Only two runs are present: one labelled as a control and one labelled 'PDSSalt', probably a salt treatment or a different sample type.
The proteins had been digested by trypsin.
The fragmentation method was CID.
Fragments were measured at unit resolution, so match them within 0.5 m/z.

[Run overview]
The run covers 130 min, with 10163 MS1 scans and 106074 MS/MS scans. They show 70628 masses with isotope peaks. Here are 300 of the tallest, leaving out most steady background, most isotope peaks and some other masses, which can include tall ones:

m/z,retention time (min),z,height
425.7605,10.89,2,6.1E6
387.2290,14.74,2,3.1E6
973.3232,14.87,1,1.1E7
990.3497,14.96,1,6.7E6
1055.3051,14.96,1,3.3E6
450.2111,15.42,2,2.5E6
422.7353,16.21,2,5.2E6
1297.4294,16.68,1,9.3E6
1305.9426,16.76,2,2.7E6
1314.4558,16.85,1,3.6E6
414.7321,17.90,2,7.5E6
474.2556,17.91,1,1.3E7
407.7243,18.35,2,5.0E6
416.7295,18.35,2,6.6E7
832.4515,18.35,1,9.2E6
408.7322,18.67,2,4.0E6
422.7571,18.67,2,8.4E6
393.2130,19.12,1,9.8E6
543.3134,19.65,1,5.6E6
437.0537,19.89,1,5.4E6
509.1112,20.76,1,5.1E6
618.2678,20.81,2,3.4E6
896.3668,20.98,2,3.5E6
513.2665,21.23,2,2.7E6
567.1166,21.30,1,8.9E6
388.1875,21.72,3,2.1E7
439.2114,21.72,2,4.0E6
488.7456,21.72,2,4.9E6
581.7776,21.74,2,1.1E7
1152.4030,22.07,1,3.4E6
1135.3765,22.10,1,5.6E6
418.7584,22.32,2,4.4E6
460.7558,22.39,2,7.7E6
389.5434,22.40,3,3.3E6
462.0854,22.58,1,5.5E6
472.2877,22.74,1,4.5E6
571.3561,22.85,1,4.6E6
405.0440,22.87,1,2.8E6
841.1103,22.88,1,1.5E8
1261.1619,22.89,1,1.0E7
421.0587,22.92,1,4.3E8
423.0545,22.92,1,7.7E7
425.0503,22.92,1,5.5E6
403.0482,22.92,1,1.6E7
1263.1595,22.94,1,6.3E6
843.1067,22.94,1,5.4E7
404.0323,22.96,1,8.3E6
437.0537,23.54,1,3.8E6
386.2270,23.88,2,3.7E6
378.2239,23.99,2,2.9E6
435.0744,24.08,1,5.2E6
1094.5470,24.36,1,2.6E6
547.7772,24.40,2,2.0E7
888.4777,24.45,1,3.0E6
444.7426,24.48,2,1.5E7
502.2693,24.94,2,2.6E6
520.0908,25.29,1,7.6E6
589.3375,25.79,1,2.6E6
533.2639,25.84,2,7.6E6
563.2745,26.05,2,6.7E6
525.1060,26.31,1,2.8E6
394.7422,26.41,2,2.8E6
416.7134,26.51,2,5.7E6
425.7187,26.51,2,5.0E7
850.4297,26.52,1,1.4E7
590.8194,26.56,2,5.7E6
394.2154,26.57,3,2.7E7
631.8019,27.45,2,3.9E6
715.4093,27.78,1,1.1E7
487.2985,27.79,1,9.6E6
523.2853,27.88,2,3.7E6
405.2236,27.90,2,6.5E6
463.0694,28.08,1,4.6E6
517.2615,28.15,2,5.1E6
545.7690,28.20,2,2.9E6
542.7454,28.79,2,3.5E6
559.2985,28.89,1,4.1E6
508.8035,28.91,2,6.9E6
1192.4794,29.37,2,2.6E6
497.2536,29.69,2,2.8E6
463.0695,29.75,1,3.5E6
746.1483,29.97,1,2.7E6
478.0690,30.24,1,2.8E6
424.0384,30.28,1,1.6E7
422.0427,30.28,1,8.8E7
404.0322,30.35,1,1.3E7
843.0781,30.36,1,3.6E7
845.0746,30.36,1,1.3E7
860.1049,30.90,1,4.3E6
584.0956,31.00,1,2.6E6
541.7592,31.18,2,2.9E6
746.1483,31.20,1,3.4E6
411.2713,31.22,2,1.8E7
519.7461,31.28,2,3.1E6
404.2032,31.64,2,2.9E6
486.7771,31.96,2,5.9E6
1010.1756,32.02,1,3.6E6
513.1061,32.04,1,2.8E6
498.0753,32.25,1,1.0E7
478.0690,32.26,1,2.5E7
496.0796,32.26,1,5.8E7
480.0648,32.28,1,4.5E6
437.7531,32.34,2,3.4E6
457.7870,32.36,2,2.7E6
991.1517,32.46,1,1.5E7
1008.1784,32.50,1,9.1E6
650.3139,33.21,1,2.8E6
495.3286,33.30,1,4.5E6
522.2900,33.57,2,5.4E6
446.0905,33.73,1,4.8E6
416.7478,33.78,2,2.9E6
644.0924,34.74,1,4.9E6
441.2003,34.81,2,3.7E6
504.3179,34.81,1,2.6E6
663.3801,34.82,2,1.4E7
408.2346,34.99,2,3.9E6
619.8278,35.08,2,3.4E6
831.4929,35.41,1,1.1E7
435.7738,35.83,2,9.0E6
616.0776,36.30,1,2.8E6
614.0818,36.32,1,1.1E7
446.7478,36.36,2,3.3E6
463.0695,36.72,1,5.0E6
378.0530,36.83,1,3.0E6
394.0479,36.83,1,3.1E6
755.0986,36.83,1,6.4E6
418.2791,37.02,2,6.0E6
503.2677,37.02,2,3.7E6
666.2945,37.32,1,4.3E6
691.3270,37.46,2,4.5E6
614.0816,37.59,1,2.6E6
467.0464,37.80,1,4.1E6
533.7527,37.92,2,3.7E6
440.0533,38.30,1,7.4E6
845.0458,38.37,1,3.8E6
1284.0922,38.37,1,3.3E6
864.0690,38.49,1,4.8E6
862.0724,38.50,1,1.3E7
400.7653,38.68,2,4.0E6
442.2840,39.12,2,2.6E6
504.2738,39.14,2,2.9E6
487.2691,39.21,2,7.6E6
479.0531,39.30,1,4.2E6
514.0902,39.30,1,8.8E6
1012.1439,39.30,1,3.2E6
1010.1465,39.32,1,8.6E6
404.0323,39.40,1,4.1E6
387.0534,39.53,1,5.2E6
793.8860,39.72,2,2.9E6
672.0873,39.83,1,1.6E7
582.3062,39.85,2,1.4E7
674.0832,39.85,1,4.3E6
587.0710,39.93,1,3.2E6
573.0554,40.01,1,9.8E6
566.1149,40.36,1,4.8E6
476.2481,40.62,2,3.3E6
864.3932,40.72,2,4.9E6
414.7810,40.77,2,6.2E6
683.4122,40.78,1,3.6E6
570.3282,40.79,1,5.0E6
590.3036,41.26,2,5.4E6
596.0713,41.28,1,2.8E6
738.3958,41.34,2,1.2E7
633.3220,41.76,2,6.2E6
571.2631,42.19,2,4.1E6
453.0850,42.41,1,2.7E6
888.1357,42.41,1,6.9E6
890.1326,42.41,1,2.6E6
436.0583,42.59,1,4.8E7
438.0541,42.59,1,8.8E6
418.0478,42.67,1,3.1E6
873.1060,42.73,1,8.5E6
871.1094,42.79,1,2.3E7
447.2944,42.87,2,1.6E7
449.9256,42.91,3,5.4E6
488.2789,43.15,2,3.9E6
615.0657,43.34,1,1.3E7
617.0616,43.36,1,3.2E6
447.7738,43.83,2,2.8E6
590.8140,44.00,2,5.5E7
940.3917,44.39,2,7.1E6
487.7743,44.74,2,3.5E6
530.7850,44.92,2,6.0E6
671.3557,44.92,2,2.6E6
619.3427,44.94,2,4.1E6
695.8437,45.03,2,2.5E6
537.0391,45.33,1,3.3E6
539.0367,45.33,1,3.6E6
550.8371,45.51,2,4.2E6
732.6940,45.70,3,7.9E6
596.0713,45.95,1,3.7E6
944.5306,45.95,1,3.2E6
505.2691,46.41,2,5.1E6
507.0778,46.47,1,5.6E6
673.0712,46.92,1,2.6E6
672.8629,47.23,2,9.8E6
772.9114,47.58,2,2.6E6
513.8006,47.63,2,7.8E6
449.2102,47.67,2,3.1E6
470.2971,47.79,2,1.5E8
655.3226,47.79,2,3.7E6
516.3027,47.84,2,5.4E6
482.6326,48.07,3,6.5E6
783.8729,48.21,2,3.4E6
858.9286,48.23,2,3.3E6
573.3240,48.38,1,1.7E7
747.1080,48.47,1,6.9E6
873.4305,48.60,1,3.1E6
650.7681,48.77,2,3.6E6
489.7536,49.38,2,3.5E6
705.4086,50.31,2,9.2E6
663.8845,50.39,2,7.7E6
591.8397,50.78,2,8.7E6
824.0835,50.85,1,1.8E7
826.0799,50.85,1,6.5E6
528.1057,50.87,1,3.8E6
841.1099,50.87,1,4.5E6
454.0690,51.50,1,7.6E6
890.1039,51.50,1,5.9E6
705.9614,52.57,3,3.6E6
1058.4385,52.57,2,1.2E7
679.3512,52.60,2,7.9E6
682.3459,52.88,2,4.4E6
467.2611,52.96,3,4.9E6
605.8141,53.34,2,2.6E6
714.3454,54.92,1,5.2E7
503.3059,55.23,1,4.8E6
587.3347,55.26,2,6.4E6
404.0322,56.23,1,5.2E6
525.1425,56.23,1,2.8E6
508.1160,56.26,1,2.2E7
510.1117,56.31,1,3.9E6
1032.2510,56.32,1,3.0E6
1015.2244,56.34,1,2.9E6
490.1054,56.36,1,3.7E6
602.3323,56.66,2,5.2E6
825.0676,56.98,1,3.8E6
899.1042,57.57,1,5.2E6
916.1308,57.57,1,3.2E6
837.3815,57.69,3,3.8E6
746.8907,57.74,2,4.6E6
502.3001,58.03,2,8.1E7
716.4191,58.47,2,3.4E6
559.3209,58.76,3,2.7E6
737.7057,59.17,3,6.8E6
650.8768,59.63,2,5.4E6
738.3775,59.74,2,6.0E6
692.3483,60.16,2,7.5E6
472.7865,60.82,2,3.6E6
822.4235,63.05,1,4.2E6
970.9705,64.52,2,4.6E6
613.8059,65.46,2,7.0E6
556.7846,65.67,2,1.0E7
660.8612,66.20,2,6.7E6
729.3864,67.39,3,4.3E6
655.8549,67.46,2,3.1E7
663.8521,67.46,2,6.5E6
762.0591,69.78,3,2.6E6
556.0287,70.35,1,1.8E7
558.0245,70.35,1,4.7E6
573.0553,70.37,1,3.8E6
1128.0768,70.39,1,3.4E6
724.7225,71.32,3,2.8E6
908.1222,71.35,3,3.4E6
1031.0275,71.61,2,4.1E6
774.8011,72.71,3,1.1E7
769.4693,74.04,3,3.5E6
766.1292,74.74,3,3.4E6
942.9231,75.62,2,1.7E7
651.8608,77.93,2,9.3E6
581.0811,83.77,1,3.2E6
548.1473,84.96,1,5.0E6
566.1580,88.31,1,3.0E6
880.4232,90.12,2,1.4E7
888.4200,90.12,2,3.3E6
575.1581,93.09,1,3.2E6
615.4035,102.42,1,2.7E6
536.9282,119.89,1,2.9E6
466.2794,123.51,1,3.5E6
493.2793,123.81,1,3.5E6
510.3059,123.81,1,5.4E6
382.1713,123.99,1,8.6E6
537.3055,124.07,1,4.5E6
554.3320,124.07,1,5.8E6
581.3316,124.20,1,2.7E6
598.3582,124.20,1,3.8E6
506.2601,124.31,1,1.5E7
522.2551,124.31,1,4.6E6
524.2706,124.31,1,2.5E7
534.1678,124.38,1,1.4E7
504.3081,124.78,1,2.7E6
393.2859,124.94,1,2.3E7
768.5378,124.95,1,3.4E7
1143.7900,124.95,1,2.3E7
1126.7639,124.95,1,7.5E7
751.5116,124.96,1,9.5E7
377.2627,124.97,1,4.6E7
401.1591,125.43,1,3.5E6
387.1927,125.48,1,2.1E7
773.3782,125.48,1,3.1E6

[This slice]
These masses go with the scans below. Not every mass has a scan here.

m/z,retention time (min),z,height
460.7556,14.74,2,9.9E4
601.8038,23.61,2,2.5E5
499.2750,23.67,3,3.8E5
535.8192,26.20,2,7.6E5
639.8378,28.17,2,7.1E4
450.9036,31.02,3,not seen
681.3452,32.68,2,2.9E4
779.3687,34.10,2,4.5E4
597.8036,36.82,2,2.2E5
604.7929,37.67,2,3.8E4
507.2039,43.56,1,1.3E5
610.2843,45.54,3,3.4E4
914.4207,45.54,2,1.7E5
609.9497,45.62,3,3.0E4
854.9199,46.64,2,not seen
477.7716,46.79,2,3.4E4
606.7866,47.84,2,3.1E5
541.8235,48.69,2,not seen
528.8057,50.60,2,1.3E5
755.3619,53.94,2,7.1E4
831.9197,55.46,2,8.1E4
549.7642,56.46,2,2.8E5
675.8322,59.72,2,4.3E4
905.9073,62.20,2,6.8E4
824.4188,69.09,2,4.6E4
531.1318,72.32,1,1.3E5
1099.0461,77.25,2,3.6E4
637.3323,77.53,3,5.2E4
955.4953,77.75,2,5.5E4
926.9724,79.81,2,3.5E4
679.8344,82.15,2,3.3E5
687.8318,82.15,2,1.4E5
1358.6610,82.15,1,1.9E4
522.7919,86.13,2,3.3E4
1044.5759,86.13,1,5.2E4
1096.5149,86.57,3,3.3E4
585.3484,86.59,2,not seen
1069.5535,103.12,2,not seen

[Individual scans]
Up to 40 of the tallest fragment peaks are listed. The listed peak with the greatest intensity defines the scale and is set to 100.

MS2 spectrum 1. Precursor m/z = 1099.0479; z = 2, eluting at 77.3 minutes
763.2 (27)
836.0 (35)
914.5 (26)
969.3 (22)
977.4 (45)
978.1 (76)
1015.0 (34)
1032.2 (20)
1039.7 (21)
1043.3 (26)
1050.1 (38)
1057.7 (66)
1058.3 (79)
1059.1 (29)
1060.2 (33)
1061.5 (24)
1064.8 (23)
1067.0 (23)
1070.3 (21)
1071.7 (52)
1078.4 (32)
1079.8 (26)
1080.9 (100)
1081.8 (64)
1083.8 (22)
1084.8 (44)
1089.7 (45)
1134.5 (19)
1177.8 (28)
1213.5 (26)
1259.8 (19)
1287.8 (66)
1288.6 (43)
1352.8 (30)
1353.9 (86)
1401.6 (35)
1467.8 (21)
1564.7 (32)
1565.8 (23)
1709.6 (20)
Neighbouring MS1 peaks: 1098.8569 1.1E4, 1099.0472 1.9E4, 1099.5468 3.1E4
Likeliest peptide: QIYDIYGMEGLNSGLELGPK
ID confidence: fairly confident, 90%
Matched peaks: [(914.5, "y9"), (1084.8, "y11"), (1089.7, "p-18^2+"), (1213.5, "y12"), (1401.6, "y14"), (1564.7, "y15"), (1565.8, "y15 iso1")]

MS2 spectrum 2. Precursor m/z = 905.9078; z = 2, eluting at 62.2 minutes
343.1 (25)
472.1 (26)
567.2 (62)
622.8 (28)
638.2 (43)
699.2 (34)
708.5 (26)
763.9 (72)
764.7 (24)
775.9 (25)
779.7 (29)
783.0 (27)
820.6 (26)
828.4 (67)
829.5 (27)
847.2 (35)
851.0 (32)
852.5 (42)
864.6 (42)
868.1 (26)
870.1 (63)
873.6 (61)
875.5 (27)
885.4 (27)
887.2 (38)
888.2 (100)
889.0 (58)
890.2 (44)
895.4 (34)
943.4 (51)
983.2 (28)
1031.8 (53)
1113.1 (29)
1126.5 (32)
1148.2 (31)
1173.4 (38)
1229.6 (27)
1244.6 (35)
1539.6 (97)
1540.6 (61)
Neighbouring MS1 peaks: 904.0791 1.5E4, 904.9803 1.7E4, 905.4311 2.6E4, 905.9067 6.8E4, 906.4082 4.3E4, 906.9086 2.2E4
Likeliest peptide: [Gln->pyro-Glu]-QAASLLADDDPSDDAAPR
ID confidence: fairly confident, 90%
Matched peaks: [(343.1, "y3"), (472.1, "y9^2+"), (567.2, "b6"), (622.8, "y12^2+"), (638.2, "b7"), (779.7, "y15^2+"), (828.4, "y8"), (829.5, "y8 iso1"), (868.1, "b9"), (943.4, "y9"), (983.2, "b10"), (1173.4, "y11"), (1244.6, "y12"), (1539.6, "b16"), (1540.6, "b16 iso1")]

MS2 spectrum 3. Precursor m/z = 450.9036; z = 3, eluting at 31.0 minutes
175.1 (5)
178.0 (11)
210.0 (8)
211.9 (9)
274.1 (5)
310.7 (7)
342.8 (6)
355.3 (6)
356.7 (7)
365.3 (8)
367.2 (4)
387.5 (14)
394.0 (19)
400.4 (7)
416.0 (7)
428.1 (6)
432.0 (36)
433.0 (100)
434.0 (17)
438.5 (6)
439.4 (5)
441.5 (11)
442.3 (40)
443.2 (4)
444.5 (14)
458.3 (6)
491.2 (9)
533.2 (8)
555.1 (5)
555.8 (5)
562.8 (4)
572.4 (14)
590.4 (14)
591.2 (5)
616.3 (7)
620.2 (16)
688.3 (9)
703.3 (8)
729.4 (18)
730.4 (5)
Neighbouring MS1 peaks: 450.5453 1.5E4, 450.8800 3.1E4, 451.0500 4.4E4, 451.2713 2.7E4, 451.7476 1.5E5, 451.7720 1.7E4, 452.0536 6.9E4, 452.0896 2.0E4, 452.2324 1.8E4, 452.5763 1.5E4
Likeliest peptide: EKPVYISVDDGK selected as M+1
ID confidence: tentative, 45%
Not ruled out: AFKWEVGVC[Carbamidomethyl]VR - doubtful, 25%
Matched peaks (first sequence): [(178.0, "b3^2+"), (310.7, "y6^2+"), (355.3, "b3"), (367.2, "y7^2+"), (416.0, "y4-18"), (444.5, "p-18^3+"), (533.2, "y5"), (620.2, "y6")]

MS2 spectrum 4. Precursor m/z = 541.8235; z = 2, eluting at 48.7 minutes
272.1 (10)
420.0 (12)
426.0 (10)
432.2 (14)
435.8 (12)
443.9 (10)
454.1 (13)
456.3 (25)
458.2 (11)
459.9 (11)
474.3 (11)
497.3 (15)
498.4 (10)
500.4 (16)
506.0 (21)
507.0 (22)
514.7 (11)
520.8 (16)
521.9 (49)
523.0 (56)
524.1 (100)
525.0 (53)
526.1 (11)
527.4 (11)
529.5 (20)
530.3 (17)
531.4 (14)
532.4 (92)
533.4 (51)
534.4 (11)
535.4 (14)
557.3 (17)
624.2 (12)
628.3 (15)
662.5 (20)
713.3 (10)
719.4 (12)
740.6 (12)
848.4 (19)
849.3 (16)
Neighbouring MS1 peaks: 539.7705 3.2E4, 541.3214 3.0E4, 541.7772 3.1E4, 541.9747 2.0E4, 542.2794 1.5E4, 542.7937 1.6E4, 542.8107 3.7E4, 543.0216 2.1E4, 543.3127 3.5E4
Likeliest peptide: VALGLAVDAPR selected as M+1
ID confidence: confident, 98%
Matched peaks: [(272.1, "y2"), (454.1, "b5"), (456.3, "y9^2+"), (458.2, "y4"), (532.4, "p-18^2+"), (557.3, "y5"), (624.2, "b7"), (628.3, "y6")]

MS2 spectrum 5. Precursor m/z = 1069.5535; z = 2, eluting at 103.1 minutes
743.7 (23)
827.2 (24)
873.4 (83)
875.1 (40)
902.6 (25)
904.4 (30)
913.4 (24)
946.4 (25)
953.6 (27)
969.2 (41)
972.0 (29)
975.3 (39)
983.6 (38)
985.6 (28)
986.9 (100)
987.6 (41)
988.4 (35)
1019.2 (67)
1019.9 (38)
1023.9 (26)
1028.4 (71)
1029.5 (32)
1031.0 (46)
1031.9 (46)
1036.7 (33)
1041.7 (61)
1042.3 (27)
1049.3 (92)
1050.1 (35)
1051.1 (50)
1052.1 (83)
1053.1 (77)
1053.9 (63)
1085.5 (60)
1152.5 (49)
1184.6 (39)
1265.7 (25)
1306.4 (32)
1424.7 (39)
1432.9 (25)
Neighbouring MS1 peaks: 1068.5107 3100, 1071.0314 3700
Likeliest peptide: DDIAVLQQAVVIYTEEFGK
ID confidence: tentative, 60%
Matched peaks: [(873.4, "y7"), (1085.5, "y9"), (1152.5, "b11"), (1184.6, "y10"), (1265.7, "b12")]

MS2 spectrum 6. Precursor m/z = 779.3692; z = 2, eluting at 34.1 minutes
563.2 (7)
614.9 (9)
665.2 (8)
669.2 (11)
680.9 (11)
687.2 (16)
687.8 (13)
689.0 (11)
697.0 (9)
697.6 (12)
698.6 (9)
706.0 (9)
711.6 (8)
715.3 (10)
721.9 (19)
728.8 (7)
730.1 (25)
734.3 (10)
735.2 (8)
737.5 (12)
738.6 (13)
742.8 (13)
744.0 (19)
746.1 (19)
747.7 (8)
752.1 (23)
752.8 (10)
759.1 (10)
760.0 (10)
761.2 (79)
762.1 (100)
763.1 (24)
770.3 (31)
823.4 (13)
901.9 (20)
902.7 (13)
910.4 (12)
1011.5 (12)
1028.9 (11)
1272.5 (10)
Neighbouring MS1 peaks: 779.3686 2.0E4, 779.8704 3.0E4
Likeliest peptide: ALTSSSTSSSEMLEK
ID confidence: fairly confident, 90%
Matched peaks: [(744.0, "y14^2+"), (770.3, "p-18^2+"), (823.4, "y7"), (910.4, "y8"), (1011.5, "y9"), (1272.5, "y12")]

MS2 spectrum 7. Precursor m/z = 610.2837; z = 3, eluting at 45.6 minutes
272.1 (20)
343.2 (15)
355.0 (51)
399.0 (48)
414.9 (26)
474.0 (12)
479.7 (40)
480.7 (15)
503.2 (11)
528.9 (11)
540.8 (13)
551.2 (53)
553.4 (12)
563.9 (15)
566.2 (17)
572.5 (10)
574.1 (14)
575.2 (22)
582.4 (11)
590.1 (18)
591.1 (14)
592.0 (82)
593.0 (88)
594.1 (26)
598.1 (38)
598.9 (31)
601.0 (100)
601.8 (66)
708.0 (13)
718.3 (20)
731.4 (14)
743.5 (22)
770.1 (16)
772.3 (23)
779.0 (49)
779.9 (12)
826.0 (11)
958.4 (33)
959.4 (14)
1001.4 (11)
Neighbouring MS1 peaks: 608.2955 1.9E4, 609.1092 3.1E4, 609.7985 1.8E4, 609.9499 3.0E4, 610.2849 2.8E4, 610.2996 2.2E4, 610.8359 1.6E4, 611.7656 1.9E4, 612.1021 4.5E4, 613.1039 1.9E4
Likeliest peptide: QAASLLADDDPSDDAAPR selected as M+1
ID confidence: fairly confident, 90%
Matched peaks: [(272.1, "y2"), (343.2, "y3"), (414.9, "y8^2+"), (593.0, "b12^2+"), (708.0, "b14^2+"), (731.4, "y7"), (743.5, "b15^2+"), (779.0, "b16^2+")]

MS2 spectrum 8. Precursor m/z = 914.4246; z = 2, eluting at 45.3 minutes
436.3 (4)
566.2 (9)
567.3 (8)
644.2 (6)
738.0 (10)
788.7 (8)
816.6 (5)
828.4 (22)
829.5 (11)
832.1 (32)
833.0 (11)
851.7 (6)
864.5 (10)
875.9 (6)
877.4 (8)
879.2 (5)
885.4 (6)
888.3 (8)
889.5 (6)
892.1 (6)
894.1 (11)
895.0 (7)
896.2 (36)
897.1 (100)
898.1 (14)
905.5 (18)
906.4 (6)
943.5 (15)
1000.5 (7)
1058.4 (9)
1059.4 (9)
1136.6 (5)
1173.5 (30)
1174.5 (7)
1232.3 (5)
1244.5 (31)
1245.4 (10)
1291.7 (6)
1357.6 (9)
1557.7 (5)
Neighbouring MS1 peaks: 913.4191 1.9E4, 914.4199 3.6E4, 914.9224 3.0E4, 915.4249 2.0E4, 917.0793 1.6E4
Relative to scan 2, the neutral mass is about 17.03 Da heavier. Shared peaks include that scan's y8, y9, y11 and y12. Moved by the same mass: scan 2's b9 to 885.4, b10 to 1000.5.
Likeliest peptide: QAASLLADDDPSDDAAPR
ID confidence: fairly confident, 90%
Matched peaks: [(566.2, "b6-18"), (644.2, "y6"), (828.4, "y8"), (829.5, "y8 iso1"), (885.4, "b9"), (905.5, "p-18^2+"), (943.5, "y9"), (1000.5, "b10"), (1058.4, "y10"), (1173.5, "y11"), (1174.5, "y11 iso1"), (1244.5, "y12"), (1245.4, "y12 iso1"), (1357.6, "y13"), (1557.7, "y15")]

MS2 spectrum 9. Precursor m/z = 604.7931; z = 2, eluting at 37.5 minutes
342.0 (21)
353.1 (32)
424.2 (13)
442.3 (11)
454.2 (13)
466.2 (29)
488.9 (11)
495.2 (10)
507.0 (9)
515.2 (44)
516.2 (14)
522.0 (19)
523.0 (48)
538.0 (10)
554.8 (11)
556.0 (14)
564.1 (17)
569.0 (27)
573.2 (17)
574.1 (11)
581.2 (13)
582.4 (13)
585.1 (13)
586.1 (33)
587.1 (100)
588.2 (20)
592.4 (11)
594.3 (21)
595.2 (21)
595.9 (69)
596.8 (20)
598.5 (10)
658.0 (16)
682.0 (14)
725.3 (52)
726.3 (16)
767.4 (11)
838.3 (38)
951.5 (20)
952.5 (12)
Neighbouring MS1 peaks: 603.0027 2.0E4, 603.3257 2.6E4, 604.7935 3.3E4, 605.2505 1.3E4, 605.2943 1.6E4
Likeliest peptide: EQILDDAYNK
ID confidence: fairly confident, 95%
Matched peaks: [(353.1, "b3-18"), (424.2, "y3"), (466.2, "b4-18"), (495.2, "y4"), (581.2, "b5-18"), (595.9, "p-18^2+"), (725.3, "y6"), (726.3, "y6 iso1"), (767.4, "b7-18"), (838.3, "y7"), (951.5, "y8"), (952.5, "y8 iso1")]

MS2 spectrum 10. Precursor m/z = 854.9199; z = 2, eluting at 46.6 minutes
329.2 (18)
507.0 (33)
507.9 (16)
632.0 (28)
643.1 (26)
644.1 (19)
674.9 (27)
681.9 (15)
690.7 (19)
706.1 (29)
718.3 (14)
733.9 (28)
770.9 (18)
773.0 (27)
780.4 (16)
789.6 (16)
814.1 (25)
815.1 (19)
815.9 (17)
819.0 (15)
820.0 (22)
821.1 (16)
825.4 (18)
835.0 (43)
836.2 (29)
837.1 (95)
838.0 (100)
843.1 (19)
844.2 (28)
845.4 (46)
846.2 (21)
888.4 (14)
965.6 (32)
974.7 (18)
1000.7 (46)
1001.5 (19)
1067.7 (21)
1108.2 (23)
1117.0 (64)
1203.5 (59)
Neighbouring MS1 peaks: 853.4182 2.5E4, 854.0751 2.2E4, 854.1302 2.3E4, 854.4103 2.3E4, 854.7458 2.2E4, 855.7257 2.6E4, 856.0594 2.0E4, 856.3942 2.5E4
Likeliest peptide: DNVEYIAGGATQNSIR selected as M+1
ID confidence: tentative, 45%
Matched peaks: [(329.2, "b3"), (718.3, "y6"), (789.6, "y7"), (845.4, "p-18^2+"), (974.7, "y10")]

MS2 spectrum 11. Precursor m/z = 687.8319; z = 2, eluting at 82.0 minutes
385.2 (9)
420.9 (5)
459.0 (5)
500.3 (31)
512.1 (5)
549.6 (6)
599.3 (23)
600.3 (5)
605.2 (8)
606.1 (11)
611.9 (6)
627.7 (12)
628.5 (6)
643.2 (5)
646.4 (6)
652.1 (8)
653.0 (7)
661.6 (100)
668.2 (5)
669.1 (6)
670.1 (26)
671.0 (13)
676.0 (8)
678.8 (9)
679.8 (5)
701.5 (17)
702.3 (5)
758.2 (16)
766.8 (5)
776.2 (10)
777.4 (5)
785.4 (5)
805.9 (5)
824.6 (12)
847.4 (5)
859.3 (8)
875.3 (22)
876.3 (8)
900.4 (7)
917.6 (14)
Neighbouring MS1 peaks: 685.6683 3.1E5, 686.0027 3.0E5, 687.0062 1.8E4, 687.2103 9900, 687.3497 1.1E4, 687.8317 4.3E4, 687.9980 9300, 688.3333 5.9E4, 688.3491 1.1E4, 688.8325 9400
Likeliest peptide: [Acetyl]-M[Oxidation]DAVDSVVDPLR
ID confidence: fairly confident, 90%
Matched peaks: [(385.2, "y3"), (500.3, "y4"), (599.3, "y5"), (600.3, "y5 iso1"), (678.8, "p-18^2+"), (758.2, "b7-18"), (776.2, "b7"), (777.4, "b7 iso1"), (785.4, "y7"), (847.4, "a8"), (875.3, "b8"), (876.3, "b8 iso1"), (900.4, "y8")]

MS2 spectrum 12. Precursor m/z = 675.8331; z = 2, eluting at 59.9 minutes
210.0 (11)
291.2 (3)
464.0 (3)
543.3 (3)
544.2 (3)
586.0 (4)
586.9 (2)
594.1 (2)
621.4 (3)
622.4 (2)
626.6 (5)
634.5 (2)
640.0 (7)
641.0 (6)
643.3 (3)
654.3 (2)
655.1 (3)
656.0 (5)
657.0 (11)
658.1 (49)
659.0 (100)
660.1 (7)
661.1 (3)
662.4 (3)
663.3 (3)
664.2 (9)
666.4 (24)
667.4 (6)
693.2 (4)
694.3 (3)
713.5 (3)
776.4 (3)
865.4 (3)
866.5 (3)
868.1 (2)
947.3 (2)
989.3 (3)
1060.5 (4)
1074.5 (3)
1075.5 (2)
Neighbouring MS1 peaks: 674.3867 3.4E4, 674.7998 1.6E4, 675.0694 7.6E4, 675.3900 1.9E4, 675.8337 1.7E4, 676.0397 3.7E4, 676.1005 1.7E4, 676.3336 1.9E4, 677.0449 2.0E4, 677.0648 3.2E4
Likeliest peptide: SASLEAVMEAASGK
ID confidence: tentative, 60%
Matched peaks: [(291.2, "y3"), (658.1, "b7"), (666.4, "p-18^2+"), (693.2, "y7"), (989.3, "b10"), (1060.5, "b11")]

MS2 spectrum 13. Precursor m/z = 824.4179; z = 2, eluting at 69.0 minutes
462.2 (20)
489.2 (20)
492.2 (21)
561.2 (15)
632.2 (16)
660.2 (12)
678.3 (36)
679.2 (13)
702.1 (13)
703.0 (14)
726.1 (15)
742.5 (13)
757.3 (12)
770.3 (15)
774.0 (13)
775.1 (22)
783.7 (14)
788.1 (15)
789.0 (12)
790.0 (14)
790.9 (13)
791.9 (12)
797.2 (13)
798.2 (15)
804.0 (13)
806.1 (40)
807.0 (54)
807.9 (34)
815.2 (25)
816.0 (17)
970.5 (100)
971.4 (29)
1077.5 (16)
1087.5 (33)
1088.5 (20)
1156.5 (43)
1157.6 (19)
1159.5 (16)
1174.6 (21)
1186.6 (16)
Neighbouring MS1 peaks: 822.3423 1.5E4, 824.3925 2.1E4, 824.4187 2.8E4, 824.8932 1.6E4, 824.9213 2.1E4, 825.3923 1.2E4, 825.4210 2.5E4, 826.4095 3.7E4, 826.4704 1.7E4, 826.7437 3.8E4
Likeliest peptide: SYQIWPVTLAGPC[Carbamidomethyl]R
ID confidence: fairly confident, 90%
Matched peaks: [(489.2, "y4"), (492.2, "b4"), (660.2, "b5-18"), (678.3, "b5"), (679.2, "b5 iso1"), (757.3, "b6-18 or y7-17"), (970.5, "y9"), (971.4, "y9 iso1"), (1156.5, "y10"), (1157.6, "y10 iso1"), (1159.5, "b10")]

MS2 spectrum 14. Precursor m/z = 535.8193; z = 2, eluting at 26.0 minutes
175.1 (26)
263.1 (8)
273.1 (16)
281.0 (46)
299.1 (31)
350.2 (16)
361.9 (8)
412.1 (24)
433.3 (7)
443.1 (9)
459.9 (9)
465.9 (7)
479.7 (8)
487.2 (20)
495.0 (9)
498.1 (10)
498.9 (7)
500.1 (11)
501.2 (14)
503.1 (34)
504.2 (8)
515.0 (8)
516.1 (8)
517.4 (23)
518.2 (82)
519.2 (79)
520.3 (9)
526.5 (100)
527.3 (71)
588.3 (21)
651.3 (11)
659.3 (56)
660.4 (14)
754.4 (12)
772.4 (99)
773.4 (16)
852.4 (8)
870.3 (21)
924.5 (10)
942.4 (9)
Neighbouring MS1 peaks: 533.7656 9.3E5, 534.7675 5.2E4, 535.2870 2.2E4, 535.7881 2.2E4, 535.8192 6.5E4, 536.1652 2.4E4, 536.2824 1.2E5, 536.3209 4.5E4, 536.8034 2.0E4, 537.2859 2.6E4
Likeliest peptide: AKVEAGAAVVR
ID confidence: doubtful, 20%
Not ruled out: TSGKLQPLAR - doubtful, 20%
Matched peaks (first sequence): [(175.1, "y1"), (281.0, "b3-18"), (299.1, "b3"), (526.5, "p-18^2+"), (754.4, "y8-18"), (772.4, "y8"), (773.4, "y8 iso1")]

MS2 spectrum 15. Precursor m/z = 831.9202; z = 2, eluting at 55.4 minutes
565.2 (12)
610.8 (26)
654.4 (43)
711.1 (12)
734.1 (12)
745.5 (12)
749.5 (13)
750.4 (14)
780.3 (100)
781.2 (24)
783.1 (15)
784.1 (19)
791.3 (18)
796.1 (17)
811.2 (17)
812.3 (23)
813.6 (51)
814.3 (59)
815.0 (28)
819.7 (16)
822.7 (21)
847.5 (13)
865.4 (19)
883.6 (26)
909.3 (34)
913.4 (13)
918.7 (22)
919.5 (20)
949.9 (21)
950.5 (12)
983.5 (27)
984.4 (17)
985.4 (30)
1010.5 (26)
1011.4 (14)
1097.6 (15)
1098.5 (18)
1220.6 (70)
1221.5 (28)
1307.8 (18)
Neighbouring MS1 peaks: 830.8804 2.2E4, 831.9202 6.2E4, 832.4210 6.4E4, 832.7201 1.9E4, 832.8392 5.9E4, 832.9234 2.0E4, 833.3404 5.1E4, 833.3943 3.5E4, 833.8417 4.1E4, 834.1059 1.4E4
Likeliest peptide: ELLSPLTEPGNSYSR
ID confidence: fairly confident, 90%
Matched peaks: [(610.8, "y11^2+"), (654.4, "y12^2+"), (711.1, "y13^2+"), (780.3, "y7"), (781.2, "y7 iso1"), (865.4, "b8-18"), (883.6, "b8"), (909.3, "y8"), (1010.5, "y9"), (1011.4, "y9 iso1"), (1220.6, "y11"), (1221.5, "y11 iso1"), (1307.8, "y12")]

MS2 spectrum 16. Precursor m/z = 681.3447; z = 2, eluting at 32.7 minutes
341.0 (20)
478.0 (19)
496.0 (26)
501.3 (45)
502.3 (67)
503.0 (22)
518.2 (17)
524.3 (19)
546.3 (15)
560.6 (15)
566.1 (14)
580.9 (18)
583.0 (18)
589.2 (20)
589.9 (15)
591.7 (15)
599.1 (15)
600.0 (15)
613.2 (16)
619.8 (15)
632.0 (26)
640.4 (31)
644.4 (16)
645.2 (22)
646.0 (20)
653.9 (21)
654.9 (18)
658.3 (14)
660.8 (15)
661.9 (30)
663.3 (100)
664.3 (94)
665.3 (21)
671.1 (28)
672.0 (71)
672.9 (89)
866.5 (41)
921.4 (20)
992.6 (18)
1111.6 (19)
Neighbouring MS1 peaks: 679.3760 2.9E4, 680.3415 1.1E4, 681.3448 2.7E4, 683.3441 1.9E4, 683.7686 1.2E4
Likeliest peptide: IANAAQQM[Oxidation]ANVSK
ID confidence: fairly confident, 90%
Matched peaks: [(518.2, "y5"), (589.2, "y11^2+"), (672.0, "p-18^2+"), (921.4, "y8"), (992.6, "y9"), (1111.6, "b11-17")]

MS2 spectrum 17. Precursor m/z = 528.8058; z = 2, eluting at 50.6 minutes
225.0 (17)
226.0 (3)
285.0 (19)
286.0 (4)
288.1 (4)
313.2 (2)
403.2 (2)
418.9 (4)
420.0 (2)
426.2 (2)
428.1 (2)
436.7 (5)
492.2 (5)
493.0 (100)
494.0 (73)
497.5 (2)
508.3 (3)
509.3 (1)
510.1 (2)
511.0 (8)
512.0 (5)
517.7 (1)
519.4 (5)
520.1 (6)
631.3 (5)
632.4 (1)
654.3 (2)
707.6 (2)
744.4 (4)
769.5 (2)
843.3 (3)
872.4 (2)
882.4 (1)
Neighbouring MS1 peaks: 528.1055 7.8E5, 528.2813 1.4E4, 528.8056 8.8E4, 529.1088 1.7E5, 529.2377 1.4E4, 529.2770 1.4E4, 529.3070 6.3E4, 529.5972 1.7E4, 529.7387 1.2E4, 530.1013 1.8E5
Likeliest peptide: ALQLVEDIR
ID confidence: confident, 99%
Matched peaks: [(285.0, "a3"), (288.1, "y2"), (313.2, "b3"), (403.2, "y3"), (426.2, "b4"), (436.7, "y7^2+"), (493.0, "y8^2+"), (508.3, "b5-17"), (631.3, "y5"), (632.4, "y5 iso1"), (654.3, "b6"), (744.4, "y6"), (769.5, "b7"), (872.4, "y7"), (882.4, "b8")]

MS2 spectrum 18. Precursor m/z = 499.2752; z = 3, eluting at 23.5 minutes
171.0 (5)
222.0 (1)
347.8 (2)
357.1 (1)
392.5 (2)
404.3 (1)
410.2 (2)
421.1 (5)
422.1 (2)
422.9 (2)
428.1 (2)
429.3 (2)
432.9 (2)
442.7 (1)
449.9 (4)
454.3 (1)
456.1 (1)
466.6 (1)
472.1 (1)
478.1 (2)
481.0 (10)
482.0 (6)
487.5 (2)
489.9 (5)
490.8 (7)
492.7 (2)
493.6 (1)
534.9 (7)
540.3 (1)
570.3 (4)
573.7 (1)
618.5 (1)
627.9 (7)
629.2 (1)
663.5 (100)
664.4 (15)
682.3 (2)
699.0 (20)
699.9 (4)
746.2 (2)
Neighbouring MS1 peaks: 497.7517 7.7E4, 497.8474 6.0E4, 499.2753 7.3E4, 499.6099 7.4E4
Likeliest peptide: VAADAAVDTPAAKPAK
ID confidence: confident, 99%
Matched peaks: [(171.0, "b2"), (410.2, "b5-18"), (449.9, "y9^2+"), (481.0, "b6-18"), (534.9, "y11^2+"), (627.9, "y13^2+"), (663.5, "y14^2+"), (699.0, "y15^2+")]

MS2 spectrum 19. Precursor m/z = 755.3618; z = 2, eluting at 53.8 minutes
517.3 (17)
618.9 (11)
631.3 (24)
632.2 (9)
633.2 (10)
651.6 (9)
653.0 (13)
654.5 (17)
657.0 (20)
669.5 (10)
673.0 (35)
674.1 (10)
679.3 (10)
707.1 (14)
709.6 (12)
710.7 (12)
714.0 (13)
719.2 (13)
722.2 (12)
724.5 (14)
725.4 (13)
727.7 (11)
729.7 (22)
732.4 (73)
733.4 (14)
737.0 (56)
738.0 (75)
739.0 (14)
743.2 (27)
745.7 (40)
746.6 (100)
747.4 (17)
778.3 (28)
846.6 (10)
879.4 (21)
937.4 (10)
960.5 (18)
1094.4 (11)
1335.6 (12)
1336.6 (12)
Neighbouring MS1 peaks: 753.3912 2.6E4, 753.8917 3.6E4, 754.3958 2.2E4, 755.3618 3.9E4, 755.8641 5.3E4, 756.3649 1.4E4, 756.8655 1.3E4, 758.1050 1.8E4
Likeliest peptide: GDTFEDITNTQIR
ID confidence: confident, 99%
Matched peaks: [(517.3, "y4"), (618.9, "y10^2+"), (631.3, "y5"), (632.2, "y5 iso1"), (669.5, "y11^2+"), (732.4, "y6"), (733.4, "y6 iso1"), (746.6, "p-18^2+"), (778.3, "b7"), (879.4, "b8"), (960.5, "y8"), (1094.4, "b10"), (1335.6, "b12"), (1336.6, "b12 iso1")]

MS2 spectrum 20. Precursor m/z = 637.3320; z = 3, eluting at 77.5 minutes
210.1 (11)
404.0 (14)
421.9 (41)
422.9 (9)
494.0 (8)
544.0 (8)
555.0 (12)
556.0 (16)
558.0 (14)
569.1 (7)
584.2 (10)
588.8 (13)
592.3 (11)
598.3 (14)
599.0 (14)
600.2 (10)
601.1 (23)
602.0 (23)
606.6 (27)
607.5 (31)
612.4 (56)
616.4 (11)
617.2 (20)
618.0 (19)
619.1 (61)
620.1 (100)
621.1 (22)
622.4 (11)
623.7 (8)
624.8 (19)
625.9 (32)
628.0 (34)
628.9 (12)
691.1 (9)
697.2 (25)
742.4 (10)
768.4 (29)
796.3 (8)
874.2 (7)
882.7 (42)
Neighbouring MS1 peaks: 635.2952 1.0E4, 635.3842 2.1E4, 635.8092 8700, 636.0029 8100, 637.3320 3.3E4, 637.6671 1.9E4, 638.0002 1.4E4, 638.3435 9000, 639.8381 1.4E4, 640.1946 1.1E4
Likeliest peptide: INSLPLAIEYVANHPMAG
ID confidence: fairly confident, 90%
Matched peaks: [(210.1, "b2-18"), (558.0, "b10^2+"), (592.3, "y11-18^2+"), (607.5, "b11^2+"), (628.0, "y12-18^2+"), (691.1, "b13-18^2+"), (697.2, "y7"), (768.4, "b14^2+"), (796.3, "y8"), (882.7, "b16^2+")]

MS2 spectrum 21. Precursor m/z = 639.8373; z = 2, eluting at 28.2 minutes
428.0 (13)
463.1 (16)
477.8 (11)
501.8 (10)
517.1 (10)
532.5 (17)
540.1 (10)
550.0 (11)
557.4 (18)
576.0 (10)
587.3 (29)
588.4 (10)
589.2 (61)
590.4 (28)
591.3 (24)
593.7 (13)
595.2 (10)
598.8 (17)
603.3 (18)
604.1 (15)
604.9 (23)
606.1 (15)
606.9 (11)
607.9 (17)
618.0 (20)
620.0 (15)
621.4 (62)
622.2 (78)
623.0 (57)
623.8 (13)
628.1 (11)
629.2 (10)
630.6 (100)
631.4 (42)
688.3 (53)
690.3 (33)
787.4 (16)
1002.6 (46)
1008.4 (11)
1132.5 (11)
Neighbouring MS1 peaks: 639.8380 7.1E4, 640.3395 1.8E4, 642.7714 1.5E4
Likeliest peptide: IYSQVVGEQQK
ID confidence: confident, 99%
Matched peaks: [(501.8, "y9^2+"), (589.2, "y5"), (590.4, "y5 iso1"), (630.6, "p-18^2+"), (688.3, "y6"), (690.3, "b6"), (787.4, "y7"), (1002.6, "y9"), (1132.5, "b10")]

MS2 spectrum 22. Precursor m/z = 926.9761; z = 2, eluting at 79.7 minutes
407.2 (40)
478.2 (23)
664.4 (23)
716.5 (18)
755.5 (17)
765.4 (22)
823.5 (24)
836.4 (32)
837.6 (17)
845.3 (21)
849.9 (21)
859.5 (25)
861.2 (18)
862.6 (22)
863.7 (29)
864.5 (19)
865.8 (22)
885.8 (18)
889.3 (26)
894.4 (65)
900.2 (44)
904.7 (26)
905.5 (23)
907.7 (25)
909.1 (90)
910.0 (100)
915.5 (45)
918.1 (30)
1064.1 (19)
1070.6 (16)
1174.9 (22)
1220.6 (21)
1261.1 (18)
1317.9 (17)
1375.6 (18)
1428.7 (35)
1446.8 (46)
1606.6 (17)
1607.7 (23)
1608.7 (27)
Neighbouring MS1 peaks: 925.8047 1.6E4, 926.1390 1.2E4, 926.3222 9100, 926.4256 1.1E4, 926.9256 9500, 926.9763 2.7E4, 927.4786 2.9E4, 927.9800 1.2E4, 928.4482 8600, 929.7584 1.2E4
Likeliest peptide: NEYDAANLLGKQEFIK
ID confidence: tentative, 60%
Matched peaks: [(407.2, "b3 or y3"), (664.4, "y5 or b6"), (861.2, "y15-18^2+"), (918.1, "p-18^2+"), (1317.9, "b12"), (1428.7, "b13-18"), (1446.8, "y13")]

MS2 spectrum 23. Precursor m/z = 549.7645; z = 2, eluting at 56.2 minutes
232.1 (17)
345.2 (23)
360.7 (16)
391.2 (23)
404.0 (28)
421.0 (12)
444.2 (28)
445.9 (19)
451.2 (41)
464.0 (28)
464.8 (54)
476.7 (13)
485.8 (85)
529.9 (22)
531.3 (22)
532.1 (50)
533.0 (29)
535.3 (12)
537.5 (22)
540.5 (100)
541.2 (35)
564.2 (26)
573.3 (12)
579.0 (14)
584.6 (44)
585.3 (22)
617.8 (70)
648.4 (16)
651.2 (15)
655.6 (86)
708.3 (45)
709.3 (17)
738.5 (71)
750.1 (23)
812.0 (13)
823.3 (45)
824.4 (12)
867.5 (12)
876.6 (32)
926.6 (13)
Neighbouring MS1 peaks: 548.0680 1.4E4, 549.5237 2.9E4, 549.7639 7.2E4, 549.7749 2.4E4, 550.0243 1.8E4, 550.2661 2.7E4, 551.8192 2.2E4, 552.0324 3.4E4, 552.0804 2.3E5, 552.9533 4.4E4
Likeliest peptide: GAFDGSLFER
ID confidence: confident, 99%
Matched peaks: [(391.2, "b4"), (451.2, "y3"), (485.8, "y8^2+"), (540.5, "p-18^2+"), (564.2, "y4"), (648.4, "b7"), (651.2, "y5"), (708.3, "y6"), (709.3, "y6 iso1"), (823.3, "y7"), (824.4, "y7 iso1")]

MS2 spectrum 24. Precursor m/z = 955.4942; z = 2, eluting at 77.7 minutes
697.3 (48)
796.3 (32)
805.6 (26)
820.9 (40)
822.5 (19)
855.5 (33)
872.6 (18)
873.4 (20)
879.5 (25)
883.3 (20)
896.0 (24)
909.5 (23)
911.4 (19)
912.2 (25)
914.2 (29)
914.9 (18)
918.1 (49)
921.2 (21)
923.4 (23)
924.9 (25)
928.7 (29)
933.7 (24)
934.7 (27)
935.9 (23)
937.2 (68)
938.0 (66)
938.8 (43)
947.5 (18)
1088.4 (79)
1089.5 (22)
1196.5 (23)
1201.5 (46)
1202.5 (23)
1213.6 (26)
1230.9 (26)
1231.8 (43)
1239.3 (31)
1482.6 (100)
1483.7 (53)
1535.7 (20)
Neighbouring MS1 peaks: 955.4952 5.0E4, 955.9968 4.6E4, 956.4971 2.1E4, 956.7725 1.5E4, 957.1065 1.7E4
Likeliest peptide: INSLPLAIEYVANHPMAG
ID confidence: fairly confident, 90%
Matched peaks: [(697.3, "y7"), (796.3, "y8"), (822.5, "b8"), (918.1, "b17^2+"), (1088.4, "y10"), (1089.5, "y10 iso1"), (1196.5, "b11-17"), (1201.5, "y11"), (1202.5, "y11 iso1"), (1213.6, "b11"), (1482.6, "y14"), (1483.7, "y14 iso1"), (1535.7, "b14")]

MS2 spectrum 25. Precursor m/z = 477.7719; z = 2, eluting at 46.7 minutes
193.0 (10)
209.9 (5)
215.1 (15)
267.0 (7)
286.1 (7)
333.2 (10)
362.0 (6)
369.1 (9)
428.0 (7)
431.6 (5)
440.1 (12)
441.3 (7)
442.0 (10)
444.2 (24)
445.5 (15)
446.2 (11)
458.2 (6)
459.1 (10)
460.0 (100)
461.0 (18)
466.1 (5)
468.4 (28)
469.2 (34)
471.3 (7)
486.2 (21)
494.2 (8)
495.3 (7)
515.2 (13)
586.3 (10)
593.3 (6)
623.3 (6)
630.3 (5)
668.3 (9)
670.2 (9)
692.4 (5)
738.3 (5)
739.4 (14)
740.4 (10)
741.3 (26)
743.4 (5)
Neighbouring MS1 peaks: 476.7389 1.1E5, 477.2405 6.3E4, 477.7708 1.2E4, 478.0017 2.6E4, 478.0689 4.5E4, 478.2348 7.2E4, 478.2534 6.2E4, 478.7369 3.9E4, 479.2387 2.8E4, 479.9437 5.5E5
Likeliest peptide: [Acetyl]-AAALAPGVSR
ID confidence: tentative, 40%
Matched peaks: [(369.1, "b4"), (440.1, "b5"), (515.2, "y5"), (586.3, "y6")]

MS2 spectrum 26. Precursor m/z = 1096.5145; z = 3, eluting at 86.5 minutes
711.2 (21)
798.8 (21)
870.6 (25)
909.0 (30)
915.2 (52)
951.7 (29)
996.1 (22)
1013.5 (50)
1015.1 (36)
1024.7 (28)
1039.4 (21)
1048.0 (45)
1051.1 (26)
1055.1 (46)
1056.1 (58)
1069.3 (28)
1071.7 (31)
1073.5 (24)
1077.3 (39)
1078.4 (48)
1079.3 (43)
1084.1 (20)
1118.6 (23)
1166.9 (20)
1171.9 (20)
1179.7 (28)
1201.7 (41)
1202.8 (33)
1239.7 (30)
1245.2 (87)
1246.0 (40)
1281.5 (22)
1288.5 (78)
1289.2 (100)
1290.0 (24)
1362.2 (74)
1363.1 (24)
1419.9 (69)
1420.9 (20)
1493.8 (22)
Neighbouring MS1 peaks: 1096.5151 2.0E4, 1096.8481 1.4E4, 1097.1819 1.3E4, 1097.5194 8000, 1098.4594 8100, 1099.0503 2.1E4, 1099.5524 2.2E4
Likeliest peptide: DSVFDFSSADDSLAAAAEDSSFSLVDAKPPPK selected as M+1
ID confidence: fairly confident, 90%
Matched peaks: [(711.2, "b6"), (996.1, "y29^3+"), (1051.1, "y21^2+"), (1118.6, "b22^2+"), (1201.7, "y24^2+"), (1245.2, "y25^2+"), (1288.5, "y26^2+"), (1362.2, "y27^2+"), (1419.9, "y28^2+")]

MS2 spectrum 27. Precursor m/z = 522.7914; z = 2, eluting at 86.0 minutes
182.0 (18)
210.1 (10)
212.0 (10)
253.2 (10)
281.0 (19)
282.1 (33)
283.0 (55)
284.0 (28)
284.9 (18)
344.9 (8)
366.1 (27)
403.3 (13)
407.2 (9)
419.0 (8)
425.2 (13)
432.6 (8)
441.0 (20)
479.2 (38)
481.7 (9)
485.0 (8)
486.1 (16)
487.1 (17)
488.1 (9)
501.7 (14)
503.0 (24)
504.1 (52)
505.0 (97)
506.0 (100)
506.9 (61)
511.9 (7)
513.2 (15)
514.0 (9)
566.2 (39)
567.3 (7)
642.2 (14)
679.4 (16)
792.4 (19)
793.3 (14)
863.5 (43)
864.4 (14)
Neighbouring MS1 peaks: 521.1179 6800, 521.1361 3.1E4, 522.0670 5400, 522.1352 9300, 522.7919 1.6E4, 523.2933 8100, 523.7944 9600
Likeliest peptide: FIAAYLLAY
ID confidence: confident, 99%
Matched peaks: [(182.0, "y1"), (253.2, "y2"), (366.1, "y3"), (403.3, "b4"), (479.2, "y4"), (566.2, "b5"), (567.3, "b5 iso1"), (642.2, "y5"), (679.4, "b6"), (792.4, "b7"), (863.5, "b8"), (864.4, "b8 iso1")]

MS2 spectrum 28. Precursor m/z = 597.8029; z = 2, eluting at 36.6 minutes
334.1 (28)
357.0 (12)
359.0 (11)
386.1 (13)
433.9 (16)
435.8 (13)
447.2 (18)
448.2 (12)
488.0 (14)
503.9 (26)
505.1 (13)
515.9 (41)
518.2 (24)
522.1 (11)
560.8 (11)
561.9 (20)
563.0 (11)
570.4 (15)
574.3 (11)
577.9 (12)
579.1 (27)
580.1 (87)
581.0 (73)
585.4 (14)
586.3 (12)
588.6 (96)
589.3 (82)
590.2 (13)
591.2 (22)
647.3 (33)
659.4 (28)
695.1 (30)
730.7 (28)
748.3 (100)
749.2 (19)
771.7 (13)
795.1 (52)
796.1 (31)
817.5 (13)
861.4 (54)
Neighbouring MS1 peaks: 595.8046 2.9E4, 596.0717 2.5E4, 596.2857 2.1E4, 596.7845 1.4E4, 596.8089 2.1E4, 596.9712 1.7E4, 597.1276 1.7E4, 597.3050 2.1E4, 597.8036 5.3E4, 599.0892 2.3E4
Likeliest peptide: YGLLTEEQNK
ID confidence: confident, 99%
Matched peaks: [(334.1, "b3"), (447.2, "b4"), (518.2, "y4"), (588.6, "p-18^2+"), (647.3, "y5"), (748.3, "y6"), (749.2, "y6 iso1"), (861.4, "y7")]

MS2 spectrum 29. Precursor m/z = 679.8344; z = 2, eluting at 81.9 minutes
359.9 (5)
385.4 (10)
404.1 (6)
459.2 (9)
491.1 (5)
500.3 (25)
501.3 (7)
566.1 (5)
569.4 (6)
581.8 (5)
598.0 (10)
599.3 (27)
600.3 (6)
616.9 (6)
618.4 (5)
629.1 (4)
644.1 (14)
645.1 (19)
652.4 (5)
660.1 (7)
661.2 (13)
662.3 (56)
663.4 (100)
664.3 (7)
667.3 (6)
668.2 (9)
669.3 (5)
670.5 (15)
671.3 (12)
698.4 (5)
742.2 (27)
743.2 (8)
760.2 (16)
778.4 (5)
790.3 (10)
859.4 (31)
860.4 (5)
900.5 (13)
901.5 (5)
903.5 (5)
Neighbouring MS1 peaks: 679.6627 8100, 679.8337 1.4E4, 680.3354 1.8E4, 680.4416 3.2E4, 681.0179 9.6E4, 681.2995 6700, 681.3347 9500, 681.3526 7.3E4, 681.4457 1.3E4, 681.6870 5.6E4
Compared with scan 11, the neutral mass is about 16.00 Da lighter. Recurring here: scan 11's y3, y4, y5 and y8. Shifted by that mass: that scan's b7 to 760.2, b8 to 859.4.
Likeliest peptide: [Acetyl]-MDAVDSVVDPLR
ID confidence: confident, 99%
Matched peaks: [(385.4, "y3"), (459.2, "b4"), (500.3, "y4"), (501.3, "y4 iso1"), (599.3, "y5"), (600.3, "y5 iso1"), (661.2, "b6"), (698.4, "y6"), (742.2, "b7-18"), (743.2, "b7-18 iso1"), (760.2, "b7"), (859.4, "b8"), (860.4, "b8 iso1"), (900.5, "y8"), (901.5, "y8 iso1")]

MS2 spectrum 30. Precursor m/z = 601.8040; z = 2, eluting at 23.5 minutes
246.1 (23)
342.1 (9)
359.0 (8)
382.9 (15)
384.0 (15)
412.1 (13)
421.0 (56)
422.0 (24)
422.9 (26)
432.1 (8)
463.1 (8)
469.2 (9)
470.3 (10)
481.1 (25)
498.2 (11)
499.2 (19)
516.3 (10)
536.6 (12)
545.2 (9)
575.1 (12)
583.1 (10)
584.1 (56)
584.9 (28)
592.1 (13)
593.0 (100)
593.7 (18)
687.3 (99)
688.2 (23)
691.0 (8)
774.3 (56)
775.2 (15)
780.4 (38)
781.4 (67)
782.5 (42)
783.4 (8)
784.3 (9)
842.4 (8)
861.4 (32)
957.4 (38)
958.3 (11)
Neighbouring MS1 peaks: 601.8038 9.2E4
Likeliest peptide: LGGNSSPSAADVK
ID confidence: confident, 99%
Matched peaks: [(246.1, "y2"), (342.1, "b4"), (412.1, "b5-17"), (432.1, "y4"), (498.2, "b6-18"), (499.2, "b6-17"), (516.3, "b6"), (545.2, "y12^2+"), (593.0, "p-18^2+"), (687.3, "y7"), (688.2, "y7 iso1"), (774.3, "y8"), (775.2, "y8 iso1"), (842.4, "b10"), (861.4, "y9"), (957.4, "b11"), (958.3, "b11 iso1")]

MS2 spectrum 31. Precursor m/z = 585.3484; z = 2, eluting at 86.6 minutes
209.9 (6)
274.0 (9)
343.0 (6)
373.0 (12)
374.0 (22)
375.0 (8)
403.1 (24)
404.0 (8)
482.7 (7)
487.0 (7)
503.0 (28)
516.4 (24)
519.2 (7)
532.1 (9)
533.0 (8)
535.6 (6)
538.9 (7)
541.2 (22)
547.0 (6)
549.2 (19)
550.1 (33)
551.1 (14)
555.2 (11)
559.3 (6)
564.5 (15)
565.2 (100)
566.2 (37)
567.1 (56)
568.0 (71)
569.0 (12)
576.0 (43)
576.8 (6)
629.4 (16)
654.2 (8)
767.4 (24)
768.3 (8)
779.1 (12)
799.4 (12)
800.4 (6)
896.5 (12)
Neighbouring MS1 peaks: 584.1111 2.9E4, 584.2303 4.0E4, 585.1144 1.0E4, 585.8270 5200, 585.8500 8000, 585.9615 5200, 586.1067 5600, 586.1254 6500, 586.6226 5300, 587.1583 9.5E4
Likeliest peptide: [Acetyl]-SIQGLLLEVR
ID confidence: confident, 99%
Matched peaks: [(274.0, "y2"), (343.0, "a3"), (403.1, "y3"), (404.0, "y3 iso1"), (516.4, "y4"), (541.2, "b5"), (576.0, "p-18^2+"), (629.4, "y5"), (767.4, "b7"), (768.3, "b7 iso1"), (799.4, "y7"), (800.4, "y7 iso1"), (896.5, "b8")]

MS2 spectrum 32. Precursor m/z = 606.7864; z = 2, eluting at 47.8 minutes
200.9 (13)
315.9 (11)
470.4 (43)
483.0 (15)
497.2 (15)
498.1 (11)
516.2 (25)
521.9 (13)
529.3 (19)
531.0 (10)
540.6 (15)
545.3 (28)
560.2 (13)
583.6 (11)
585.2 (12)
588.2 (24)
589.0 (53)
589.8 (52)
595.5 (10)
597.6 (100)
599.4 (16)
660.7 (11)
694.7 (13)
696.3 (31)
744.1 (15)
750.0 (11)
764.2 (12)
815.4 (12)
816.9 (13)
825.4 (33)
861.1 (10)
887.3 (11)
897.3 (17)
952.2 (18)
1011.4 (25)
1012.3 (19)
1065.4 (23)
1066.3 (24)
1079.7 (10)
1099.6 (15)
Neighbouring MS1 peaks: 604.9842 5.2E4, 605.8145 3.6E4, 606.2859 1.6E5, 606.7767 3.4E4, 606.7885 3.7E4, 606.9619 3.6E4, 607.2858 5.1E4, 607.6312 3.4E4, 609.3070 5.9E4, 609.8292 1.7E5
Likeliest peptide: LSDAESM[Oxidation]MALK selected as M+1
ID confidence: leaning, 70%
Not ruled out: LSDAESMM[Oxidation]ALK selected as M+1 - doubtful, 30%
Matched peaks (first sequence): [(315.9, "b3"), (516.2, "b5"), (585.2, "b6-18"), (597.6, "p-18^2+"), (696.3, "y6"), (825.4, "y7"), (952.2, "b9"), (1011.4, "y9"), (1012.3, "y9 iso1"), (1065.4, "b10")]

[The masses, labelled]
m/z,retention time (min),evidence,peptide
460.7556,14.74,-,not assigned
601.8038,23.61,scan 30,LGGNSSPSAADVK
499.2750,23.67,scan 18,VAADAAVDTPAAKPAK
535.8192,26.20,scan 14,AKVEAGAAVVR (only a guess)
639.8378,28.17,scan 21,IYSQVVGEQQK
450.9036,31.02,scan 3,EKPVYISVDDGK selected as M+1 (only a guess)
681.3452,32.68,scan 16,IANAAQQM[Oxidation]ANVSK
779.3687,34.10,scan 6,ALTSSSTSSSEMLEK
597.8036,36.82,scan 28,YGLLTEEQNK
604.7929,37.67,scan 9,EQILDDAYNK
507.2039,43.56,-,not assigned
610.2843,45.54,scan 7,QAASLLADDDPSDDAAPR selected as M+1
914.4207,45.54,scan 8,QAASLLADDDPSDDAAPR
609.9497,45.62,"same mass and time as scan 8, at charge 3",QAASLLADDDPSDDAAPR
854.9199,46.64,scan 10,DNVEYIAGGATQNSIR selected as M+1 (only a guess)
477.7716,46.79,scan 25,[Acetyl]-AAALAPGVSR (only a guess)
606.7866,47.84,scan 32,LSDAESM[Oxidation]MALK selected as M+1 (site uncertain)
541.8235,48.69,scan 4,VALGLAVDAPR selected as M+1
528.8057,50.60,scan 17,ALQLVEDIR
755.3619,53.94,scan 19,GDTFEDITNTQIR
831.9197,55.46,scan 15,ELLSPLTEPGNSYSR
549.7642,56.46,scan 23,GAFDGSLFER
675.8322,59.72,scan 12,SASLEAVMEAASGK (uncertain)
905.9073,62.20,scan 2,[Gln->pyro-Glu]-QAASLLADDDPSDDAAPR
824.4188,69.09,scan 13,SYQIWPVTLAGPC[Carbamidomethyl]R
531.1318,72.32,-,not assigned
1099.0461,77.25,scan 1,QIYDIYGMEGLNSGLELGPK
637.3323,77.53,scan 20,INSLPLAIEYVANHPMAG
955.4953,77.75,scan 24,INSLPLAIEYVANHPMAG
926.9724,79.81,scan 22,NEYDAANLLGKQEFIK (uncertain)
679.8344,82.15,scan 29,[Acetyl]-MDAVDSVVDPLR
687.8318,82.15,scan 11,[Acetyl]-M[Oxidation]DAVDSVVDPLR
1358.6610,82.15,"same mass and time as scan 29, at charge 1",[Acetyl]-MDAVDSVVDPLR
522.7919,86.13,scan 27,FIAAYLLAY
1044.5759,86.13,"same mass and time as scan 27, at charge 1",FIAAYLLAY
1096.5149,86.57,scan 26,DSVFDFSSADDSLAAAAEDSSFSLVDAKPPPK selected as M+1
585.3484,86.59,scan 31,[Acetyl]-SIQGLLLEVR
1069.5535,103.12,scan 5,DDIAVLQQAVVIYTEEFGK (uncertain)